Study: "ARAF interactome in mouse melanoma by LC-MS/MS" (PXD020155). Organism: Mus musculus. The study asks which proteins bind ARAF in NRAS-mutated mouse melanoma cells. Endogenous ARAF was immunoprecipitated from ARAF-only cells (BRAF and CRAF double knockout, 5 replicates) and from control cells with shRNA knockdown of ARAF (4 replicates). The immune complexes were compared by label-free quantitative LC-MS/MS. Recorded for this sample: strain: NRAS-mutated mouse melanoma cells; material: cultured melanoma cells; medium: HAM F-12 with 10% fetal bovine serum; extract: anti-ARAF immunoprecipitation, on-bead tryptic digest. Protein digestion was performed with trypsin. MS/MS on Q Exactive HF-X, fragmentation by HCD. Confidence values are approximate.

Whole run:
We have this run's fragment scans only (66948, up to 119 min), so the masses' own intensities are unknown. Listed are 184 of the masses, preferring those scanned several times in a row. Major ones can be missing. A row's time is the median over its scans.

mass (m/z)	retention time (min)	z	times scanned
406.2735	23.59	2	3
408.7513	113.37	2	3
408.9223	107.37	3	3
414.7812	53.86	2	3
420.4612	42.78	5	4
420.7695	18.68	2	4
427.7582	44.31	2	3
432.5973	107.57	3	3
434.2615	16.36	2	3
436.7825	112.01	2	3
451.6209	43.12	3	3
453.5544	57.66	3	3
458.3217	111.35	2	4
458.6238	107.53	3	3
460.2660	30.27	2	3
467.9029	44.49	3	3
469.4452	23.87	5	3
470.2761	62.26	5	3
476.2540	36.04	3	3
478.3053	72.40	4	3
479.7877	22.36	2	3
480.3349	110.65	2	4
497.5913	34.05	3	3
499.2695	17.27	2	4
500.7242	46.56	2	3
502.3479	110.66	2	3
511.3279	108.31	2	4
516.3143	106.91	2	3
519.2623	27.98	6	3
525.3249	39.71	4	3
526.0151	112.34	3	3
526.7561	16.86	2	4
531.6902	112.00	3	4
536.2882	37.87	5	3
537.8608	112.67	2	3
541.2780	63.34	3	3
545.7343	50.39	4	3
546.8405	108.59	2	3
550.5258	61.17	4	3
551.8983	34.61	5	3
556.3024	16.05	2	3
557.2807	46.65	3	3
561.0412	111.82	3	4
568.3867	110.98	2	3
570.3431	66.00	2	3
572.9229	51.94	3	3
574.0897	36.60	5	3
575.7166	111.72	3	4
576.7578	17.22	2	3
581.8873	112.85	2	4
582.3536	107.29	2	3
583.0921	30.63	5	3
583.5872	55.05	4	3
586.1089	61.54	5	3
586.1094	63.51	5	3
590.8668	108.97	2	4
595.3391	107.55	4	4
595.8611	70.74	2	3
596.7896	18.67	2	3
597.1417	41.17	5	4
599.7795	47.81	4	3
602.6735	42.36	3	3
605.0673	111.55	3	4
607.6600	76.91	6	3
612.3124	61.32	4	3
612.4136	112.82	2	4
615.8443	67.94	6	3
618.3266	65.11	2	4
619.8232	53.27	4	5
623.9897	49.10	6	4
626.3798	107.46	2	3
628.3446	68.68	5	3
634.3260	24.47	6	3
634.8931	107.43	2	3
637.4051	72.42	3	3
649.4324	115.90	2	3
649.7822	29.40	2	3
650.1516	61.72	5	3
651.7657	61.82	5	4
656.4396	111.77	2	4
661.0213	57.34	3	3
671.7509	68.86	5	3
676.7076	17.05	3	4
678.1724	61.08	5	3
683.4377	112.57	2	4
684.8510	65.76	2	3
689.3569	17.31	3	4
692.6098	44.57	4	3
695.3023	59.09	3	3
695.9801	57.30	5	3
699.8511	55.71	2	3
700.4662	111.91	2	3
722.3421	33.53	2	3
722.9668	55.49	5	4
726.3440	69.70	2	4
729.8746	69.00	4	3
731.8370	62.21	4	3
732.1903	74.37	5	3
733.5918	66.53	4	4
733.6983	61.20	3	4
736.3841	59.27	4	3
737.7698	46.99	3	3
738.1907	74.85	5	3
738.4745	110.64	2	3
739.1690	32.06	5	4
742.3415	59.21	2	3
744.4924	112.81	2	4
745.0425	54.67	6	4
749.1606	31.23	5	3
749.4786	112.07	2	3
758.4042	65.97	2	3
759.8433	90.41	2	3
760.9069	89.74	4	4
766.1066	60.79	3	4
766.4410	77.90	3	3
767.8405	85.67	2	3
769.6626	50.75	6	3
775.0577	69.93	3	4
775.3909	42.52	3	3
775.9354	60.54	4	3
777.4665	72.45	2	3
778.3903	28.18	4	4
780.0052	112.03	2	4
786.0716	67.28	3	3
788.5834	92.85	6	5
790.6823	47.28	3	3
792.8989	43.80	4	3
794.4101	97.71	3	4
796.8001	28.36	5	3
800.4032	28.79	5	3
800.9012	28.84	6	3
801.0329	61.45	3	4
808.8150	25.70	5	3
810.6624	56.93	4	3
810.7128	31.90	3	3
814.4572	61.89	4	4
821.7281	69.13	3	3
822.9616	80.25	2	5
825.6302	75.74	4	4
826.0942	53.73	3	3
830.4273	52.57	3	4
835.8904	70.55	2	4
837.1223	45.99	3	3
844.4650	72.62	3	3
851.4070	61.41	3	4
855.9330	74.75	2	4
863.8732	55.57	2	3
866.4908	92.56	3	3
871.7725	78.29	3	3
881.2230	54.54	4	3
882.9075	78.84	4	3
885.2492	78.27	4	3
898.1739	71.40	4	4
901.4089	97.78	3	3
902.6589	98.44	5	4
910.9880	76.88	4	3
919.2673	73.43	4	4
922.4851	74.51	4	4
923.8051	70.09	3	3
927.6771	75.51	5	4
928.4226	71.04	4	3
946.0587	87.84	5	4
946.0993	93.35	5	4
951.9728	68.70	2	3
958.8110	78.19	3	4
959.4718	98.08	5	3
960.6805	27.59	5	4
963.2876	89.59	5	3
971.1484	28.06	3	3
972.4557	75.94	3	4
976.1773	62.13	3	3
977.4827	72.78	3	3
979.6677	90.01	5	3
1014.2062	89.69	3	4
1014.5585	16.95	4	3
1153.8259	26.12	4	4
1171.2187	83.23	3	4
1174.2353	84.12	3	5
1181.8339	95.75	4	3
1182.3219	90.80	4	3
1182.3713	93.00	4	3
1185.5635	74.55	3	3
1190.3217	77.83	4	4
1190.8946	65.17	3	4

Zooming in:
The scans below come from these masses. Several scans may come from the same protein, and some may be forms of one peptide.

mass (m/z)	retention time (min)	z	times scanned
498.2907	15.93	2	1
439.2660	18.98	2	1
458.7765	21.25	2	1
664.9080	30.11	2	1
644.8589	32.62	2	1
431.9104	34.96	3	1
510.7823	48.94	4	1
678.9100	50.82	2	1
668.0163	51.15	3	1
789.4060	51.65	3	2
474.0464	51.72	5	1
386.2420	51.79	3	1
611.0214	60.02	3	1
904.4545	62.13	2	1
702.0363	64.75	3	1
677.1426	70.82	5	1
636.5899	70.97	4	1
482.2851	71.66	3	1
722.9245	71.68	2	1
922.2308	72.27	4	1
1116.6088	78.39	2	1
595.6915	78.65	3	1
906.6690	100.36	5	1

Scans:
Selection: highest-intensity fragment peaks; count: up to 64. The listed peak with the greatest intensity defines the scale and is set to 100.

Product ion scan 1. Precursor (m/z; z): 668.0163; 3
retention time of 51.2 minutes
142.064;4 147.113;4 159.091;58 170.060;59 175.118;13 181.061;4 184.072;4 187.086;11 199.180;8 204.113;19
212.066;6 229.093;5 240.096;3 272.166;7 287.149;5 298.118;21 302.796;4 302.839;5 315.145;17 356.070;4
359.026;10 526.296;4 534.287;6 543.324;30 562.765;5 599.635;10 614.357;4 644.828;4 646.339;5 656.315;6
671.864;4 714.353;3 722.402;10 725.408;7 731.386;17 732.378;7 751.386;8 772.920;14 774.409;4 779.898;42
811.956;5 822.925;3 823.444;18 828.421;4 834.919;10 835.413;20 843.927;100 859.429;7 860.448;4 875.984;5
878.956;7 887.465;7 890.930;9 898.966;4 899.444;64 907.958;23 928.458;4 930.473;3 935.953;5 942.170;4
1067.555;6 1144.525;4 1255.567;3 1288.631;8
Sequences that fit:
* NNQTTTDNLRQTLNQLK	90%
From: CCR4-NOT transcription complex subunit 10 (Cnot10, Q8BH15)
Fragment ions: 147.113 [y1]; 614.357 [y10(2+)]; 671.864 [y11(2+)]; 722.402 [y12(2+)]; 772.920 [y13(2+)]; 823.444 [y14(2+)]; 887.465 [y15(2+)]; 229.093 [b2]; 928.458 [b16(2+)]; 878.956 [y15-17(2+)]; 212.066 [b2-17]

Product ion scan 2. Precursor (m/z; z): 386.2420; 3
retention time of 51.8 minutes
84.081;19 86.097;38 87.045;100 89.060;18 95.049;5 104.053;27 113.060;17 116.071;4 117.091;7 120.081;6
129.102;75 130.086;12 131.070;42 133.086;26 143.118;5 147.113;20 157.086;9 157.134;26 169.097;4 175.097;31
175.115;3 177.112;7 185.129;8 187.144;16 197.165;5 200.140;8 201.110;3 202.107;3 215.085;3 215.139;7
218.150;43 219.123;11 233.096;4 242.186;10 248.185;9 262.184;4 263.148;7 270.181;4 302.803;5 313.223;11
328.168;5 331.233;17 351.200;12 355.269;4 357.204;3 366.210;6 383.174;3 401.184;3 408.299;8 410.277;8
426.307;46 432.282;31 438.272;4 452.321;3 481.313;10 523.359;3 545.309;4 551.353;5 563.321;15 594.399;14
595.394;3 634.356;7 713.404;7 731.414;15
Sequences that fit:
* ALKIPAMTIAK	99%
From: 60 kDa heat shock protein, mitochondrial (Hspd1, P63038)
Fragment ions: 147.113 [y1]; 218.150 [y2]; 331.233 [y3]; 432.282 [y4]; 563.321 [y5]; 634.356 [y6]; 731.414 [y7]; 366.210 [y7(2+)]; 185.129 [b2]; 313.223 [b3]; 426.307 [b4]; 523.359 [b5]; 262.184 [b5(2+)]; 594.399 [b6]; 129.102 [y1-18]; 130.086 [y1-17]; 200.140 [y2-18]; 545.309 [y5-18]; 713.404 [y7-18]; 357.204 [y7-18(2+)]; 408.299 [b4-18]; 157.134 [a2]; 169.097 [internal PA]; 187.144 [internal TI-28]; 215.085 [internal MT-18]; 215.139 [internal TI]; 233.096 [internal MT]; 242.186 [internal LK]; 355.269 [internal LKI]; 401.184 [internal PAMT]; 410.277 [internal KIPA]; 452.321 [internal LKIP]; 84.081 [imm(K-17)]; 86.097 [imm(L/I)]; 104.053 [imm(M)]

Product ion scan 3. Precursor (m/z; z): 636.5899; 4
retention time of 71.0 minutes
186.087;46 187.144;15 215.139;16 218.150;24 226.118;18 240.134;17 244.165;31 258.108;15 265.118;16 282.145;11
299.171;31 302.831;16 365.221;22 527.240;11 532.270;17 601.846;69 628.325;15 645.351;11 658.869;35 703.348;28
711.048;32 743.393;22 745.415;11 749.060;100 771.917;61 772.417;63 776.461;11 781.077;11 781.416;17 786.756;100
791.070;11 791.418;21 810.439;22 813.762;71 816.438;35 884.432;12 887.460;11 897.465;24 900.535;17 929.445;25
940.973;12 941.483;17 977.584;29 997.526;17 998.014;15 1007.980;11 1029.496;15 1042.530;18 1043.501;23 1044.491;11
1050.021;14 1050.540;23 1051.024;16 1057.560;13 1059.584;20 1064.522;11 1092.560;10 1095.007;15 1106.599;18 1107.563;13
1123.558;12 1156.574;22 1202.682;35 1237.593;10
Sequences that fit:
* NALNGIRFDPENPQTLRLEFAK	90%
From: RNA-binding protein with multiple splicing 2 (Rbpms2, Q8VC52)
Fragment ions: 218.150 [y2]; 365.221 [y3]; 977.584 [y8]; 1202.682 [y10]; 601.846 [y10(2+)]; 658.869 [y11(2+)]; 771.917 [y13(2+)]; 711.048 [y18(3+)]; 749.060 [y19(3+)]; 786.756 [y20(3+)]; 810.439 [y21(3+)]; 186.087 [b2]; 299.171 [b3]; 1057.560 [y18-17(2+)]; 282.145 [b3-17]; 187.144 [internal TL-28]; 215.139 [internal TL]; 226.118 [internal PQ]; 772.417 [y13(2+) iso1]

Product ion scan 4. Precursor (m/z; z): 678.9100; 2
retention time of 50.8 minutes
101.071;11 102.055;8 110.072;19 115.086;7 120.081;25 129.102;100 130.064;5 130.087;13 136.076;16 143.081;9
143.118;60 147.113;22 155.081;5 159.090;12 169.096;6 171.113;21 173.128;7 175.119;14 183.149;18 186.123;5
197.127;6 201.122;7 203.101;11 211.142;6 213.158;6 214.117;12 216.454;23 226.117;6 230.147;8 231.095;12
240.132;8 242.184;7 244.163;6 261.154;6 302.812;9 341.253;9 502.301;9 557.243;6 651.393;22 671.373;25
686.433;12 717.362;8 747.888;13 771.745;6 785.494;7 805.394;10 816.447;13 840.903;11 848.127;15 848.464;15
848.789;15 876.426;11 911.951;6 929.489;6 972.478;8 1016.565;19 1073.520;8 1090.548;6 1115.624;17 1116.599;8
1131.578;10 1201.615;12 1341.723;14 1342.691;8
Sequences that fit:
* KLVSIVAEQLEK	90%
From: UDP-N-acetylglucosamine--peptide N-acetylglucosaminyltransferase 110 kDa subunit (Ogt, Q8CGY8)
Fragment ions: 147.113 [y1]; 816.447 [y7]; 1016.565 [y9]; 1115.624 [y10]; 242.184 [b2]; 341.253 [b3]; 129.102 [y1-18]; 130.087 [y1-17]; 101.071 [imm(Q)]; 102.055 [imm(E)]

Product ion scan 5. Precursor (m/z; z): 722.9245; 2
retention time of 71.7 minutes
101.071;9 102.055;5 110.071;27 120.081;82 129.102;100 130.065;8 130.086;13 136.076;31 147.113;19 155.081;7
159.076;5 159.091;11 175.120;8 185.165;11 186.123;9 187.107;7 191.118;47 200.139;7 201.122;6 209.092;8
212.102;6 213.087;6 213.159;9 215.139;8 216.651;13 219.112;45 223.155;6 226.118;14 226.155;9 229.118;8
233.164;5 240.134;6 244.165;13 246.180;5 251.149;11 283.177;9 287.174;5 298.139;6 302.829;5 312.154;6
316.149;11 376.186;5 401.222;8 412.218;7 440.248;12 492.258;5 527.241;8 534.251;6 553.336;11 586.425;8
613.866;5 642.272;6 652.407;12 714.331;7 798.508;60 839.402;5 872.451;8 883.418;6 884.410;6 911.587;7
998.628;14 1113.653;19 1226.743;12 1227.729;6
Sequences that fit:
* AFLDSLPDVKIVK	99%
From: UDP-N-acetylglucosamine--peptide N-acetylglucosaminyltransferase 110 kDa subunit (Ogt, Q8CGY8)
Fragment ions: 147.113 [y1]; 246.180 [y2]; 586.425 [y5]; 798.508 [y7]; 911.587 [y8]; 998.628 [y9]; 1113.653 [y10]; 1226.743 [y11]; 613.866 [y11(2+)]; 219.112 [b2]; 534.251 [b5]; 129.102 [y1-18]; 130.086 [y1-17]; 191.118 [a2]; 298.139 [internal LDS-18]; 312.154 [internal PDV]; 316.149 [internal LDS]; 376.186 [internal FLD]; 440.248 [internal PDVK]; 553.336 [internal PDVKI]; 120.081 [imm(F)]

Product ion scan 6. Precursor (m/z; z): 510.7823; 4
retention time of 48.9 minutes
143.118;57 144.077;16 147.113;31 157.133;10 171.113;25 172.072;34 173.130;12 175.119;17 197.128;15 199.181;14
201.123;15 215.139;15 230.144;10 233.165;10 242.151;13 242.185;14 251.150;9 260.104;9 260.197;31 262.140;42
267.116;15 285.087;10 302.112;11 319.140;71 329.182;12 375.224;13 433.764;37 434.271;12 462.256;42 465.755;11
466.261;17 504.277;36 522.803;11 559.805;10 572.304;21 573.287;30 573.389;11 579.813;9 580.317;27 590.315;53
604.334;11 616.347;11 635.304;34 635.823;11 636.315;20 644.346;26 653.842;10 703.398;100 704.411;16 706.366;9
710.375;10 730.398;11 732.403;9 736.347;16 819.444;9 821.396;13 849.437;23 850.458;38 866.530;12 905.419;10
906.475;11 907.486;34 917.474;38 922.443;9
Sequences that fit: unknown

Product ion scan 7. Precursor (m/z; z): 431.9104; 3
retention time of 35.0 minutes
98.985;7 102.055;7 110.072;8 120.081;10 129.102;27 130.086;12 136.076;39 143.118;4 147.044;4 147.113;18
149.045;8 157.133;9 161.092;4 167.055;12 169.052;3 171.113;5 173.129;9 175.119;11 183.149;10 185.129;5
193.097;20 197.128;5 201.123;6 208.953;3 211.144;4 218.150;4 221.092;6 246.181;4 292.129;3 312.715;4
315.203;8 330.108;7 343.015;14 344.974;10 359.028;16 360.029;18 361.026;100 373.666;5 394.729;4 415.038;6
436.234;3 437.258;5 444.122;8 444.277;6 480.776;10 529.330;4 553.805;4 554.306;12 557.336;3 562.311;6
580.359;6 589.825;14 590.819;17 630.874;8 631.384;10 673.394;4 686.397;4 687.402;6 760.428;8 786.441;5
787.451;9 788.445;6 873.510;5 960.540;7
Sequences that fit:
* LGYSLEQRTVK	99%
From: Histone PARylation factor 1 (Hpf1, Q8CFE2)
Fragment ions: 147.113 [y1]; 246.181 [y2]; 631.384 [y5]; 760.428 [y6]; 873.510 [y7]; 437.258 [y7(2+)]; 960.540 [y8]; 480.776 [y8(2+)]; 562.311 [y9(2+)]; 590.819 [y10(2+)]; 171.113 [b2]; 129.102 [y1-18]; 130.086 [y1-17]; 553.805 [y9-17(2+)]; 143.118 [a2]; 102.055 [imm(E)]; 136.076 [imm(Y)]

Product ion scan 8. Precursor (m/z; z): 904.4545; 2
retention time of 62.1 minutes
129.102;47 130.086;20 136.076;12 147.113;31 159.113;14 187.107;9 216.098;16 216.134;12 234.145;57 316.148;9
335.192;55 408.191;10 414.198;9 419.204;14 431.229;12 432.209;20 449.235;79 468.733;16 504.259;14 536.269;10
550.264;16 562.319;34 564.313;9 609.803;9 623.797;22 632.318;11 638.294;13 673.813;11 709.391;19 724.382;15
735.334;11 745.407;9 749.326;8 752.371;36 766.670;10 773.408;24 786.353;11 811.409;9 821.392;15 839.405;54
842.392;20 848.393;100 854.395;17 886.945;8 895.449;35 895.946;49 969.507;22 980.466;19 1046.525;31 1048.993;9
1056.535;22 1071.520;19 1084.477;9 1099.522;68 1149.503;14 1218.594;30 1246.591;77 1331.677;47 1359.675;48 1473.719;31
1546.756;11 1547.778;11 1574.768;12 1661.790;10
Sequences that fit:
* FDRGYISPYFINTSK	99%
From: 60 kDa heat shock protein, mitochondrial (Hspd1, P63038)
Fragment ions: 147.113 [y1]; 234.145 [y2]; 335.192 [y3]; 449.235 [y4]; 562.319 [y5]; 709.391 [y6]; 969.507 [y8]; 1056.535 [y9]; 773.408 [y13(2+)]; 419.204 [b3]; 752.371 [b6]; 839.405 [b7]; 468.733 [b8(2+)]; 1099.522 [b9]; 550.264 [b9(2+)]; 1246.591 [b10]; 623.797 [b10(2+)]; 1359.675 [b11]; 1473.719 [b12]; 1574.768 [b13]; 1661.790 [b14]; 129.102 [y1-18]; 130.086 [y1-17]; 216.134 [y2-18]; 431.229 [y4-18]; 432.209 [y4-17]; 821.392 [b7-18]; 724.382 [a6]; 811.409 [a7]; 1071.520 [a9]; 1218.594 [a10]; 1331.677 [a11]; 895.449 [parent-18(2+)]; 895.946 [parent-17(2+)]; 216.098 [internal NT]; 408.191 [internal PYF]; 136.076 [imm(Y)]

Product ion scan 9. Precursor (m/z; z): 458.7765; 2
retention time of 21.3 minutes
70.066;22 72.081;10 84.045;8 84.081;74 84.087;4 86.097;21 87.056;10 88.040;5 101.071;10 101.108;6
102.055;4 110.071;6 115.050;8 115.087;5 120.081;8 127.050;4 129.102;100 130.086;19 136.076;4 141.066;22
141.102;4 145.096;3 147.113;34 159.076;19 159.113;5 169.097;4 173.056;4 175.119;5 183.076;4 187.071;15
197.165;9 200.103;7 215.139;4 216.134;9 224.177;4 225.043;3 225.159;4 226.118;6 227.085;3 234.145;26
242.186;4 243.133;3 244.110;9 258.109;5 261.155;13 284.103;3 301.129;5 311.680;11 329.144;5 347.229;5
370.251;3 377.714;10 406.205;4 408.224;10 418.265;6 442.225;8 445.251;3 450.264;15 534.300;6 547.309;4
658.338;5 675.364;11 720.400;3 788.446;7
Sequences that fit:
* KLQEALSK	99%
From: SECIS binding protein 2-like (Secisbp2l, A2AQE2)
Fragment ions: 147.113 [y1]; 234.145 [y2]; 347.229 [y3]; 418.265 [y4]; 547.309 [y5]; 675.364 [y6]; 788.446 [y7]; 242.186 [b2]; 370.251 [b3]; 129.102 [y1-18]; 130.086 [y1-17]; 216.134 [y2-18]; 658.338 [y6-17]; 224.177 [b2-18]; 225.159 [b2-17]; 101.108 [a1]; 450.264 [parent-17(2+)]; 329.144 [internal QEA]; 84.045 [imm(E-18)]; 84.081 [imm(K-17)]; 86.097 [imm(L/I)]; 101.071 [imm(Q)]; 102.055 [imm(E)]

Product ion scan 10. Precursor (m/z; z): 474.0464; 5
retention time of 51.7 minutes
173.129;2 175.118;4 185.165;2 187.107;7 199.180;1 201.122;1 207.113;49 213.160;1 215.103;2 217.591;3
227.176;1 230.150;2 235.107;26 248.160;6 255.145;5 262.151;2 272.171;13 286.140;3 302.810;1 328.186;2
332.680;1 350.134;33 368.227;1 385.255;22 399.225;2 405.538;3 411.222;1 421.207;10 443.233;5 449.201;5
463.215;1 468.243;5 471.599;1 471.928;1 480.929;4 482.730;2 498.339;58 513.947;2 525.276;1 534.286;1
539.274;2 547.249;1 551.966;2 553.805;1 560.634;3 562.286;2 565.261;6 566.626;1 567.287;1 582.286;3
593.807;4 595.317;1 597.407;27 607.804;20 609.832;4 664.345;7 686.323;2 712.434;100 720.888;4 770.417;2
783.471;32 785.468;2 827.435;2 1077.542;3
Sequences that fit:
* AADRIHQDGIHILVNMNGYTK	99%
From: UDP-N-acetylglucosamine--peptide N-acetylglucosaminyltransferase 110 kDa subunit (Ogt, Q8CGY8)
Fragment ions: 248.160 [y2]; 411.222 [y3]; 468.243 [y4]; 582.286 [y5]; 664.345 [b6]; 332.680 [b6(2+)]; 482.730 [b9(2+)]; 1077.542 [b10]; 539.274 [b10(2+)]; 607.804 [b11(2+)]; 405.538 [b11(3+)]; 443.233 [b12(3+)]; 720.888 [b13(2+)]; 480.929 [b13(3+)]; 770.417 [b14(2+)]; 513.947 [b14(3+)]; 827.435 [b15(2+)]; 551.966 [b15(3+)]; 230.150 [y2-18]; 565.261 [y5-17]; 255.145 [b5-18(2+)]
Further peaks fit a co-eluting peptide: YADVIIPR (2+, m/z 473.77): 175.118 [y1]; 235.107 [b2]; 272.171 [y2]; 350.134 [b3]; 385.255 [y3]; 449.201 [b4]; 498.339 [y4]; 562.286 [b5]; 597.407 [y5]; 712.434 [y6]; 783.471 [y7]

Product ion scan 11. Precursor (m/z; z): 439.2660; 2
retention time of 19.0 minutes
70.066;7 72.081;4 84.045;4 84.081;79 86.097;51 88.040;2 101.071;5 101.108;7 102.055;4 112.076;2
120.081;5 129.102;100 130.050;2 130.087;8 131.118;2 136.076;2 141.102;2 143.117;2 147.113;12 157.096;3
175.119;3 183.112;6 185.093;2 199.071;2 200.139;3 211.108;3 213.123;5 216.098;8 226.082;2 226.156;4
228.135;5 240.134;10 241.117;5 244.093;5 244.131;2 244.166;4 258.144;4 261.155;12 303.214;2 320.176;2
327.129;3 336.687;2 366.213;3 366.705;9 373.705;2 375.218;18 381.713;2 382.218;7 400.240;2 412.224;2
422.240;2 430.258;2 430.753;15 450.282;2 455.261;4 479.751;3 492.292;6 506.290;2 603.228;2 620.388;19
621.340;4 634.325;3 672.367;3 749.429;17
Sequences that fit:
* KEGLFRK	75%
From: DNA-directed RNA polymerase I subunit RPA1 (Polr1a, O35134), if the peptide is right
Fragment ions: 147.113 [y1]; 303.214 [y2]; 450.282 [y3]; 620.388 [y5]; 749.429 [y6]; 375.218 [y6(2+)]; 258.144 [b2]; 366.213 [b6(2+)]; 129.102 [y1-18]; 130.087 [y1-17]; 366.705 [y6-17(2+)]; 240.134 [b2-18]; 241.117 [b2-17]; 101.108 [a1]; 430.258 [parent-18(2+)]; 430.753 [parent-17(2+)]; 84.045 [imm(E-18)]; 84.081 [imm(K-17)]; 86.097 [imm(L/I)]; 102.055 [imm(E)]; 120.081 [imm(F)]

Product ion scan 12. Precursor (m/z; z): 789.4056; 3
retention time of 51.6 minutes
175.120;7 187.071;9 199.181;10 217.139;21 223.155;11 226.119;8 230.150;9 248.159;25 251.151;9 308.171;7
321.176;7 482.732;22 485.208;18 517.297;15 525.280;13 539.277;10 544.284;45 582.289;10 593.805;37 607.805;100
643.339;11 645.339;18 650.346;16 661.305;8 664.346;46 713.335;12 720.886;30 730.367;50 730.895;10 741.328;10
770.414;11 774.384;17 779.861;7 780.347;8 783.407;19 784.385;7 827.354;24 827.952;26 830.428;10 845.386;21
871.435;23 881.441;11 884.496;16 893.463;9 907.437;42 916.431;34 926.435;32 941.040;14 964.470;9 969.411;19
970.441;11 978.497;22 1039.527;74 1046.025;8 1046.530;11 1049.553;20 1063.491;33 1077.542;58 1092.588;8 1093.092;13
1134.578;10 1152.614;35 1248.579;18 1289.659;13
Same neutral mass as scan 10, at another charge and at about the same time. Recurring here: that scan's b9(2+), b10, b10(2+), b11(2+), b13(2+), b14(2+), y2 and y5.
Sequences that fit:
* AADRIHQDGIHILVNMNGYTK	99%
From: UDP-N-acetylglucosamine--peptide N-acetylglucosaminyltransferase 110 kDa subunit (Ogt, Q8CGY8)
Fragment ions: 248.159 [y2]; 582.289 [y5]; 713.335 [y6]; 926.435 [y8]; 1039.527 [y9]; 1152.614 [y10]; 1289.659 [y11]; 645.339 [y11(2+)]; 664.346 [b6]; 907.437 [b8]; 964.470 [b9]; 482.732 [b9(2+)]; 1077.542 [b10]; 539.277 [b10(2+)]; 607.805 [b11(2+)]; 720.886 [b13(2+)]; 770.414 [b14(2+)]; 978.497 [b18(2+)]; 230.150 [y2-18]; 1134.578 [y10-18]; 1046.530 [y18-17(2+)]; 1049.553 [a10]; 783.407 [parent-18(3+)]; 187.071 [internal AD]; 223.155 [internal IH-28]; 251.151 [internal IH]; 308.171 [internal GIH]

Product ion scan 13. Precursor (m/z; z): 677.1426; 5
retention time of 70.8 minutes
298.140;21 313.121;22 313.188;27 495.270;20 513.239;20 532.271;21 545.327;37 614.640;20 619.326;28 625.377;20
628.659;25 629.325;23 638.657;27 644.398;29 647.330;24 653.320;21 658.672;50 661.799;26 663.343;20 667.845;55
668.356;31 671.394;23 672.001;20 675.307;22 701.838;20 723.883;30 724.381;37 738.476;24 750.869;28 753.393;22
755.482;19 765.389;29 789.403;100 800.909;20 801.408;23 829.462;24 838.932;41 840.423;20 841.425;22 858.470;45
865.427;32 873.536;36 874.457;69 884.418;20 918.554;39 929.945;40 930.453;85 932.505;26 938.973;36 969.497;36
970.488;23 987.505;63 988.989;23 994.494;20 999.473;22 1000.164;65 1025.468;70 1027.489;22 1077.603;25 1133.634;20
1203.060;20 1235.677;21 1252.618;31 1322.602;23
Sequences that fit: no reliable match

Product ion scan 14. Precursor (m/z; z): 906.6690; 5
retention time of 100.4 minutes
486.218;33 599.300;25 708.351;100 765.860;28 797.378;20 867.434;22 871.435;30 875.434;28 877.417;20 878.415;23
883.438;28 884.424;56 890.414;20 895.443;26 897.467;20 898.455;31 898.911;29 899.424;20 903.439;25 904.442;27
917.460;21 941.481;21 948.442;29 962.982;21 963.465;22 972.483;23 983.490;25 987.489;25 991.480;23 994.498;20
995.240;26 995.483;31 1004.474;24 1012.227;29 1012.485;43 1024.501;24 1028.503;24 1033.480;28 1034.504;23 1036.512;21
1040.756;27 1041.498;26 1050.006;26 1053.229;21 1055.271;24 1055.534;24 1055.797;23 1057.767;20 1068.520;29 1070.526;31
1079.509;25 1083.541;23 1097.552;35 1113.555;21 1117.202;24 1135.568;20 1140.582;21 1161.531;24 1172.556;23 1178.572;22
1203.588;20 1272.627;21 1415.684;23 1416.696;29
Sequences that fit: no reliable match

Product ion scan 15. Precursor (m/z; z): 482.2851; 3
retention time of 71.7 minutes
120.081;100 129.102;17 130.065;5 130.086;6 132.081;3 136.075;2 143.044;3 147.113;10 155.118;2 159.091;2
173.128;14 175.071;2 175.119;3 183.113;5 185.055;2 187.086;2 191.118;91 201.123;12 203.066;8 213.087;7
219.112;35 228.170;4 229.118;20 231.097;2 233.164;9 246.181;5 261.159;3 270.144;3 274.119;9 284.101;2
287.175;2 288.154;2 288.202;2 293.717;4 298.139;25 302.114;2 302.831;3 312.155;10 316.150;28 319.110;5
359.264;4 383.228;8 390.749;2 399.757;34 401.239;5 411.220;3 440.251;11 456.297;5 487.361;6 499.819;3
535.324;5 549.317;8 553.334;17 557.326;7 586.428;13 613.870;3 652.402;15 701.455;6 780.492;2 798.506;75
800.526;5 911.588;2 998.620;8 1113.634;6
The same neutral mass as scan 5, in a different charge state and at about the same time. The peaks in common include that scan's y1, y2, y5, y7, y8, y9, y10 and y11(2+).
Sequences that fit:
* AFLDSLPDVKIVK	99%
From: UDP-N-acetylglucosamine--peptide N-acetylglucosaminyltransferase 110 kDa subunit (Ogt, Q8CGY8)
Fragment ions: 147.113 [y1]; 246.181 [y2]; 359.264 [y3]; 487.361 [y4]; 586.428 [y5]; 293.717 [y5(2+)]; 701.455 [y6]; 798.506 [y7]; 399.757 [y7(2+)]; 911.588 [y8]; 456.297 [y8(2+)]; 998.620 [y9]; 499.819 [y9(2+)]; 1113.634 [y10]; 557.326 [y10(2+)]; 613.870 [y11(2+)]; 219.112 [b2]; 129.102 [y1-18]; 130.086 [y1-17]; 228.170 [y2-18]; 780.492 [y7-18]; 390.749 [y7-18(2+)]; 191.118 [a2]; 173.128 [internal SL-28]; 175.071 [internal DS-28]; 183.113 [internal SL-18]; 185.055 [internal DS-18]; 201.123 [internal SL]; 203.066 [internal DS]; 213.087 [internal PD]; 229.118 [internal LD]; 233.164 [internal FL-28]; 261.159 [internal FL]; 298.139 [internal LDS-18]; 312.155 [internal PDV]; 316.150 [internal LDS]; 440.251 [internal PDVK]; 553.334 [internal PDVKI]; 652.402 [internal PDVKIV]; 120.081 [imm(F)]

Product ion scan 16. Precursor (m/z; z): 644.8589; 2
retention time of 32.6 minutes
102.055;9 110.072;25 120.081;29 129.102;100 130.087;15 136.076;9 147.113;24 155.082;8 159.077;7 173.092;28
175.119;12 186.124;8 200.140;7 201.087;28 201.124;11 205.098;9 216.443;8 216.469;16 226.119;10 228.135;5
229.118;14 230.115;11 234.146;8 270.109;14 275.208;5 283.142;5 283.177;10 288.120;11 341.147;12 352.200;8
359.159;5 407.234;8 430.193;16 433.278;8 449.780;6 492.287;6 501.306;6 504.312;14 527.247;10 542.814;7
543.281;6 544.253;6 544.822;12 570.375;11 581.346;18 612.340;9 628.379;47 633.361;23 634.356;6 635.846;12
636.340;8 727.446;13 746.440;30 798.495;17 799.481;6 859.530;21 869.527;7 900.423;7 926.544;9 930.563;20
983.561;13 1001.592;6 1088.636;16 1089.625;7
Sequences that fit:
* AESAALIEAAKSK	99%
From: CCR4-NOT transcription complex subunit 10 (Cnot10, Q8BH15)
Fragment ions: 147.113 [y1]; 234.146 [y2]; 433.278 [y4]; 504.312 [y5]; 633.361 [y6]; 746.440 [y7]; 859.530 [y8]; 930.563 [y9]; 1001.592 [y10]; 501.306 [y10(2+)]; 1088.636 [y11]; 544.822 [y11(2+)]; 201.087 [b2]; 288.120 [b3]; 359.159 [b4]; 430.193 [b5]; 543.281 [b6]; 129.102 [y1-18]; 130.087 [y1-17]; 270.109 [b3-18]; 341.147 [b4-18]; 173.092 [a2]; 636.340 [parent-17(2+)]; 230.115 [internal SAA]; 102.055 [imm(E)]

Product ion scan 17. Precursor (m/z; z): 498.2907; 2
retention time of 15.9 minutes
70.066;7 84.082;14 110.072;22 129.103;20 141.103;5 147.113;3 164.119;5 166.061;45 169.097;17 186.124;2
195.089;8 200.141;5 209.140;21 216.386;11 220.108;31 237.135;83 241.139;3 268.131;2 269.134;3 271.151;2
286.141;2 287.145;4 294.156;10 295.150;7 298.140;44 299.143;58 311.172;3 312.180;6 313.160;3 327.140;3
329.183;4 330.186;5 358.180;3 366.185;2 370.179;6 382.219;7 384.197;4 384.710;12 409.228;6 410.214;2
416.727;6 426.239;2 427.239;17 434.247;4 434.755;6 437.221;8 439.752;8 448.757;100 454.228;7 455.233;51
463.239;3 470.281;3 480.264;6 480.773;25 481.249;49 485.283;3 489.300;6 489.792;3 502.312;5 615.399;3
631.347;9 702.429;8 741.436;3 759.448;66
Sequences that fit:
* VHGSLARAGK	99%
From: Ubiquitin-like FUBI-ribosomal protein eS30 fusion protein (Fau, P62862)
Fragment ions: 147.113 [y1]; 502.312 [y5]; 615.399 [y6]; 702.429 [y7]; 759.448 [y8]; 448.757 [y9(2+)]; 237.135 [b2]; 294.156 [b3]; 129.103 [y1-18]; 186.124 [y2-18]; 485.283 [y5-17]; 741.436 [y8-18]; 439.752 [y9-18(2+)]; 416.727 [b9-17(2+)]; 209.140 [a2]; 329.183 [internal GSLA]; 84.082 [imm(K-17)]; 110.072 [imm(H)]

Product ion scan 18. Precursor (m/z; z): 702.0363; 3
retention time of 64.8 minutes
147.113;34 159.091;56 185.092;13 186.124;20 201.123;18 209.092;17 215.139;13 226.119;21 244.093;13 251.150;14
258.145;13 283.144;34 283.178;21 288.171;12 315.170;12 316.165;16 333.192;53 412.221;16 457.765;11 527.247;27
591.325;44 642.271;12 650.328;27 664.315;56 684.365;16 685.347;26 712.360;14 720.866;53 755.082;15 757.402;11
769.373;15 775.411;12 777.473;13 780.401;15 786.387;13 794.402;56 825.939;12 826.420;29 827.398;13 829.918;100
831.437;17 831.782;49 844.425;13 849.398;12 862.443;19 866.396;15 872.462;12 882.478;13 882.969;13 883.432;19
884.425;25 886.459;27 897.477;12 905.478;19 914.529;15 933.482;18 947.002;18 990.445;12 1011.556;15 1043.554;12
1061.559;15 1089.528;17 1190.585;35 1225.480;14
Sequences that fit:
* RGYLTPSSAQEHLFAIWK	99%
From: DNA-directed RNA polymerase I subunit RPA1 (Polr1a, O35134)
Fragment ions: 147.113 [y1]; 333.192 [y2]; 777.473 [y6]; 914.529 [y7]; 457.765 [y7(2+)]; 1043.554 [y8]; 757.402 [y13(2+)]; 591.325 [b5]; 775.411 [b7]; 862.443 [b8]; 933.482 [b9]; 1190.585 [b11]; 664.315 [b12(2+)]; 720.866 [b13(2+)]; 794.402 [b14(2+)]; 829.918 [b15(2+)]; 886.459 [b16(2+)]; 316.165 [y2-17]; 844.425 [b8-18]; 712.360 [b13-17(2+)]; 185.092 [internal PS]; 215.139 [internal LT]; 251.150 [internal HL]; 159.091 [imm(W)]

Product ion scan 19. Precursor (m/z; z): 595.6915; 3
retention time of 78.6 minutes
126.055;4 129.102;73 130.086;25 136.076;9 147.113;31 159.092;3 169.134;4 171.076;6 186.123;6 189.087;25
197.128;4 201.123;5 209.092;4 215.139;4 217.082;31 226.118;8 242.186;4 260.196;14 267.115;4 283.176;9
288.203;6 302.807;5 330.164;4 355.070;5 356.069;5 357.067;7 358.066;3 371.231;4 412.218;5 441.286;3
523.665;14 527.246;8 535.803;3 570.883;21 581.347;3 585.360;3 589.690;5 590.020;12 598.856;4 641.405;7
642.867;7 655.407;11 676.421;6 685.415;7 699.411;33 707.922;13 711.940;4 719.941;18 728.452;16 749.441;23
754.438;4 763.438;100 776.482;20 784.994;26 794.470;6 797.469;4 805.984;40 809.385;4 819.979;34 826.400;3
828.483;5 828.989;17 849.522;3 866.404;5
Sequences that fit:
* SELSLDRLRTLLQLK	99%
From: DNA-directed RNA polymerase I subunit RPA1 (Polr1a, O35134)
Fragment ions: 147.113 [y1]; 260.196 [y2]; 570.883 [y9(2+)]; 728.452 [y12(2+)]; 784.994 [y13(2+)]; 523.665 [y13(3+)]; 849.522 [y14(2+)]; 217.082 [b2]; 330.164 [b3]; 535.803 [b9(2+)]; 642.867 [b11(2+)]; 699.411 [b12(2+)]; 763.438 [b13(2+)]; 819.979 [b14(2+)]; 129.102 [y1-18]; 130.086 [y1-17]; 242.186 [y2-18]; 371.231 [y3-17]; 676.421 [y11-17(2+)]; 719.941 [y12-17(2+)]; 776.482 [y13-17(2+)]; 754.438 [b13-18(2+)]; 189.087 [a2]; 589.690 [parent-18(3+)]; 590.020 [parent-17(3+)]; 197.128 [internal TL-18]; 201.123 [internal LS]; 215.139 [internal TL]

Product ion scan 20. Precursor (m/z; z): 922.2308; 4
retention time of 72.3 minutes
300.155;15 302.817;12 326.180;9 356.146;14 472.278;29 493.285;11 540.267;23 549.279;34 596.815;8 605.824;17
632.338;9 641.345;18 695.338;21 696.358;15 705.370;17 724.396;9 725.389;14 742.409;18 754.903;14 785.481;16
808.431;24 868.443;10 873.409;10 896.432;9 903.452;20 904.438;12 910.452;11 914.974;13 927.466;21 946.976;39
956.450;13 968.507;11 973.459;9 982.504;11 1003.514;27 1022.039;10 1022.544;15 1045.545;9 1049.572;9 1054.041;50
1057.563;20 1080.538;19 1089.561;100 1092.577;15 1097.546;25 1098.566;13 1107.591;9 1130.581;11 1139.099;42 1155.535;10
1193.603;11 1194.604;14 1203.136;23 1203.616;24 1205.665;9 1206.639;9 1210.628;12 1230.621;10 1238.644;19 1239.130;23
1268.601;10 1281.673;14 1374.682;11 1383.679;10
Sequences that fit:
* QSKPVTTPEEIAQVATISANGDKDIGNIISDAM(ox)KK	90%
From: 60 kDa heat shock protein, mitochondrial (Hspd1, P63038)
Fragment ions: 493.285 [y4]; 695.338 [y6]; 808.431 [y7]; 1092.577 [y10]; 1205.665 [y11]; 903.452 [y17(2+)]; 946.976 [y18(2+)]; 1003.514 [y19(2+)]; 1054.041 [y20(2+)]; 1089.561 [y21(2+)]; 1139.099 [y22(2+)]; 1203.136 [y23(2+)]; 1238.644 [y24(2+)]; 742.409 [b7]; 968.507 [b9]; 1097.546 [b10]; 549.279 [b10(2+)]; 1210.628 [b11]; 605.824 [b11(2+)]; 1281.673 [b12]; 641.345 [b12(2+)]; 705.370 [b13(2+)]; 754.903 [b14(2+)]; 914.974 [y18-64(2+)]; 1022.039 [y20-64(2+)]; 1045.545 [y20-17(2+)]; 1057.563 [y21-64(2+)]; 1130.581 [y22-17(2+)]; 1194.604 [y23-17(2+)]; 1206.639 [y24-64(2+)]; 326.180 [b3-18]; 724.396 [b7-18]; 725.389 [b7-17]; 1080.538 [b10-17]; 540.267 [b10-18(2+)]; 1193.603 [b11-17]; 596.815 [b11-18(2+)]; 632.338 [b12-18(2+)]; 696.358 [b13-18(2+)]; 1374.682 [b27-17(2+)]; 300.155 [internal TTP]; 356.146 [internal PEE]; 1022.544 [y20-64(2+) iso1]

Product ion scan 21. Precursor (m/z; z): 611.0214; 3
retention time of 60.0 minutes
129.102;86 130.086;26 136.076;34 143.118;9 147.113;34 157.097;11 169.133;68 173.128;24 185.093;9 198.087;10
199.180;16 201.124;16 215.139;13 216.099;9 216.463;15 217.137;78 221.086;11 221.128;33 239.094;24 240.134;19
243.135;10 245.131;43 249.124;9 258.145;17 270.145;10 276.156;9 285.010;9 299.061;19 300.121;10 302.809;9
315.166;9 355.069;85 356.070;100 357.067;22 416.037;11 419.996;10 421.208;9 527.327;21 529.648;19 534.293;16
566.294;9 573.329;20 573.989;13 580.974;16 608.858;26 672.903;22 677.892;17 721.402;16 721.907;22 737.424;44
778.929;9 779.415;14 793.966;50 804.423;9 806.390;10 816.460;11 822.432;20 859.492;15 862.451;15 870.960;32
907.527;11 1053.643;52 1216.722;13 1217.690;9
Sequences that fit:
* LMLEKYPGIRQILEK	99%
From: DNA-directed RNA polymerase I subunit RPA1 (Polr1a, O35134)
Fragment ions: 147.113 [y1]; 276.156 [y2]; 1053.643 [y9]; 527.327 [y9(2+)]; 1216.722 [y10]; 608.858 [y10(2+)]; 672.903 [y11(2+)]; 737.424 [y12(2+)]; 793.966 [y13(2+)]; 529.648 [y13(3+)]; 859.492 [y14(2+)]; 573.329 [y14(3+)]; 245.131 [b2]; 721.907 [b12(2+)]; 129.102 [y1-18]; 130.086 [y1-17]; 258.145 [y2-18]; 217.137 [a2]; 421.208 [internal EKY]; 534.293 [internal LEKY]; 136.076 [imm(Y)]

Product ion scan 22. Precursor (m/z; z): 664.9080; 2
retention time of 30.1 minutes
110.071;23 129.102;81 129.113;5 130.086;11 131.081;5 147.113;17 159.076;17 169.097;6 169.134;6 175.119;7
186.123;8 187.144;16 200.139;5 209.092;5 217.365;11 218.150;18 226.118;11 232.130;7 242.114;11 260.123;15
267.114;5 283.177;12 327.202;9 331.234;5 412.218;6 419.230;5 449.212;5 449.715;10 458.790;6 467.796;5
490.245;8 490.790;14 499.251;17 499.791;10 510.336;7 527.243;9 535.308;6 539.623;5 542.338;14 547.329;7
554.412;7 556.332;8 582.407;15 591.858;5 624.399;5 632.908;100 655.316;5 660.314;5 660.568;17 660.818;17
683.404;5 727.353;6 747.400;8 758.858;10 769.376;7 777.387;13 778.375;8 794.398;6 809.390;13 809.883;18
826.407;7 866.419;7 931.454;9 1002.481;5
Relative to scan 2, this peptide measures about 172.10 Da heavier. The peaks in common include scan 2's y1, y2 and y3.
Sequences that fit:
* RALKIPAM(ox)TIAK	90%
From: 60 kDa heat shock protein, mitochondrial (Hspd1, P63038)
Fragment ions: 147.113 [y1]; 218.150 [y2]; 331.234 [y3]; 747.400 [y7]; 582.407 [b5]; 499.791 [b9(2+)]; 556.332 [b10(2+)]; 591.858 [b11(2+)]; 129.102 [y1-18]; 130.086 [y1-17]; 200.139 [y2-18]; 683.404 [y7-64]; 542.338 [y10-18(2+)]; 490.790 [b9-18(2+)]; 547.329 [b10-18(2+)]; 129.113 [a1]; 554.412 [a5]; 632.908 [parent-64(2+)]

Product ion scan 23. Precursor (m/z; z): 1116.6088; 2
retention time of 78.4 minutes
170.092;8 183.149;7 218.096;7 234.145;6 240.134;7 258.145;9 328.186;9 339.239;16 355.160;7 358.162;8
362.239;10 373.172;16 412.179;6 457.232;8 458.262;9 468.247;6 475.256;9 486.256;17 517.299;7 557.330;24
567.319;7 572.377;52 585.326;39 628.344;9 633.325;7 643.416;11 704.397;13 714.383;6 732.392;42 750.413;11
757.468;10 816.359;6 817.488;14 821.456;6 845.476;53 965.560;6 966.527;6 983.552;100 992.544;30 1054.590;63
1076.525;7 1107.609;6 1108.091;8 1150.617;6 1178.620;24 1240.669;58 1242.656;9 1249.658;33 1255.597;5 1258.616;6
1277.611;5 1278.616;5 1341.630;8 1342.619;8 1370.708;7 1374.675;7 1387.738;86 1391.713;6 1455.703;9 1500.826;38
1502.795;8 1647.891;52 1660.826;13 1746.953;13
Sequences that fit:
* KEDLVFIFWAPENAPLKSK	99%
From: Cofilin-1 (Cfl1, P18760)
Fragment ions: 234.145 [y2]; 362.239 [y3]; 572.377 [y5]; 643.416 [y6]; 983.552 [y9]; 1054.590 [y10]; 1240.669 [y11]; 1387.738 [y12]; 1500.826 [y13]; 1647.891 [y14]; 1746.953 [y15]; 258.145 [b2]; 373.172 [b3]; 486.256 [b4]; 585.326 [b5]; 732.392 [b6]; 845.476 [b7]; 992.544 [b8]; 1178.620 [b9]; 1249.658 [b10]; 1660.826 [b14]; 966.527 [y9-17]; 1370.708 [y12-17]; 240.134 [b2-18]; 355.160 [b3-18]; 468.247 [b4-18]; 567.319 [b5-18]; 714.383 [b6-18]; 458.262 [a4]; 557.330 [a5]; 704.397 [a6]; 1107.609 [parent-18(2+)]; 1108.091 [parent-17(2+)]; 328.186 [internal DLV]; 339.239 [internal PLK]; 358.162 [internal EDL]; 412.179 [internal APEN]; 457.232 [internal EDLV]; 475.256 [internal DLVF]

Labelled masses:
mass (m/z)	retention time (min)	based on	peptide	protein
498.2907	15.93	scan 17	VHGSLARAGK	Fau
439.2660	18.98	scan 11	KEGLFRK (uncertain)	Polr1a, if the peptide is right
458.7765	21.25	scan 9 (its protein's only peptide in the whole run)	KLQEALSK	Secisbp2l (rests on one peptide)
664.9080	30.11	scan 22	RALKIPAM(ox)TIAK	Hspd1
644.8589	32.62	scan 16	AESAALIEAAKSK	Cnot10
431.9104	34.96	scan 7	LGYSLEQRTVK	Hpf1
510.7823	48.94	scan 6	unknown	-
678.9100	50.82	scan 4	KLVSIVAEQLEK	Ogt
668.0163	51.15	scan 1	NNQTTTDNLRQTLNQLK	Cnot10
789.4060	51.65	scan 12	AADRIHQDGIHILVNMNGYTK	Ogt
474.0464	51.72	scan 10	AADRIHQDGIHILVNMNGYTK	Ogt
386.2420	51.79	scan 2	ALKIPAMTIAK	Hspd1
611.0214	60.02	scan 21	LMLEKYPGIRQILEK	Polr1a
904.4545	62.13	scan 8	FDRGYISPYFINTSK	Hspd1
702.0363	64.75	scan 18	RGYLTPSSAQEHLFAIWK	Polr1a
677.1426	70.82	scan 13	unknown	-
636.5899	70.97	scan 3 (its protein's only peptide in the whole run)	NALNGIRFDPENPQTLRLEFAK	Rbpms2 (rests on one peptide)
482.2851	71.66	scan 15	AFLDSLPDVKIVK	Ogt
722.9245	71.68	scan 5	AFLDSLPDVKIVK	Ogt
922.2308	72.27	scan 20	QSKPVTTPEEIAQVATISANGDKDIGNIISDAM(ox)KK	Hspd1
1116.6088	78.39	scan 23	KEDLVFIFWAPENAPLKSK	Cfl1
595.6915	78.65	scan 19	SELSLDRLRTLLQLK	Polr1a
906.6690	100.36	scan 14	unknown	-

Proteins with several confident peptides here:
- Scans 1 and 16: 2 peptides of CCR4-NOT transcription complex subunit 10 (Cnot10, Q8BH15). These scans cover residues 75-91 and 205-217 of its 744 residues.
- Scans 2, 8, 20 and 22: 4 peptides of 60 kDa heat shock protein, mitochondrial (Hspd1, P63038). These scans cover residues 158-192, 219-233 and 470-481 of its 573 residues.
- Scans 4, 5, 10, 12 and 15: 3 peptides of UDP-N-acetylglucosamine--peptide N-acetylglucosaminyltransferase 110 kDa subunit (Ogt, Q8CGY8). These scans cover residues 488-499, 624-644 and 743-755 of its 1046 residues.
- Scans 18, 19 and 21: 3 peptides of DNA-directed RNA polymerase I subunit RPA1 (Polr1a, O35134). These scans cover residues 260-277, 416-430 and 1192-1206 of its 1717 residues. Scan 11 may belong here too.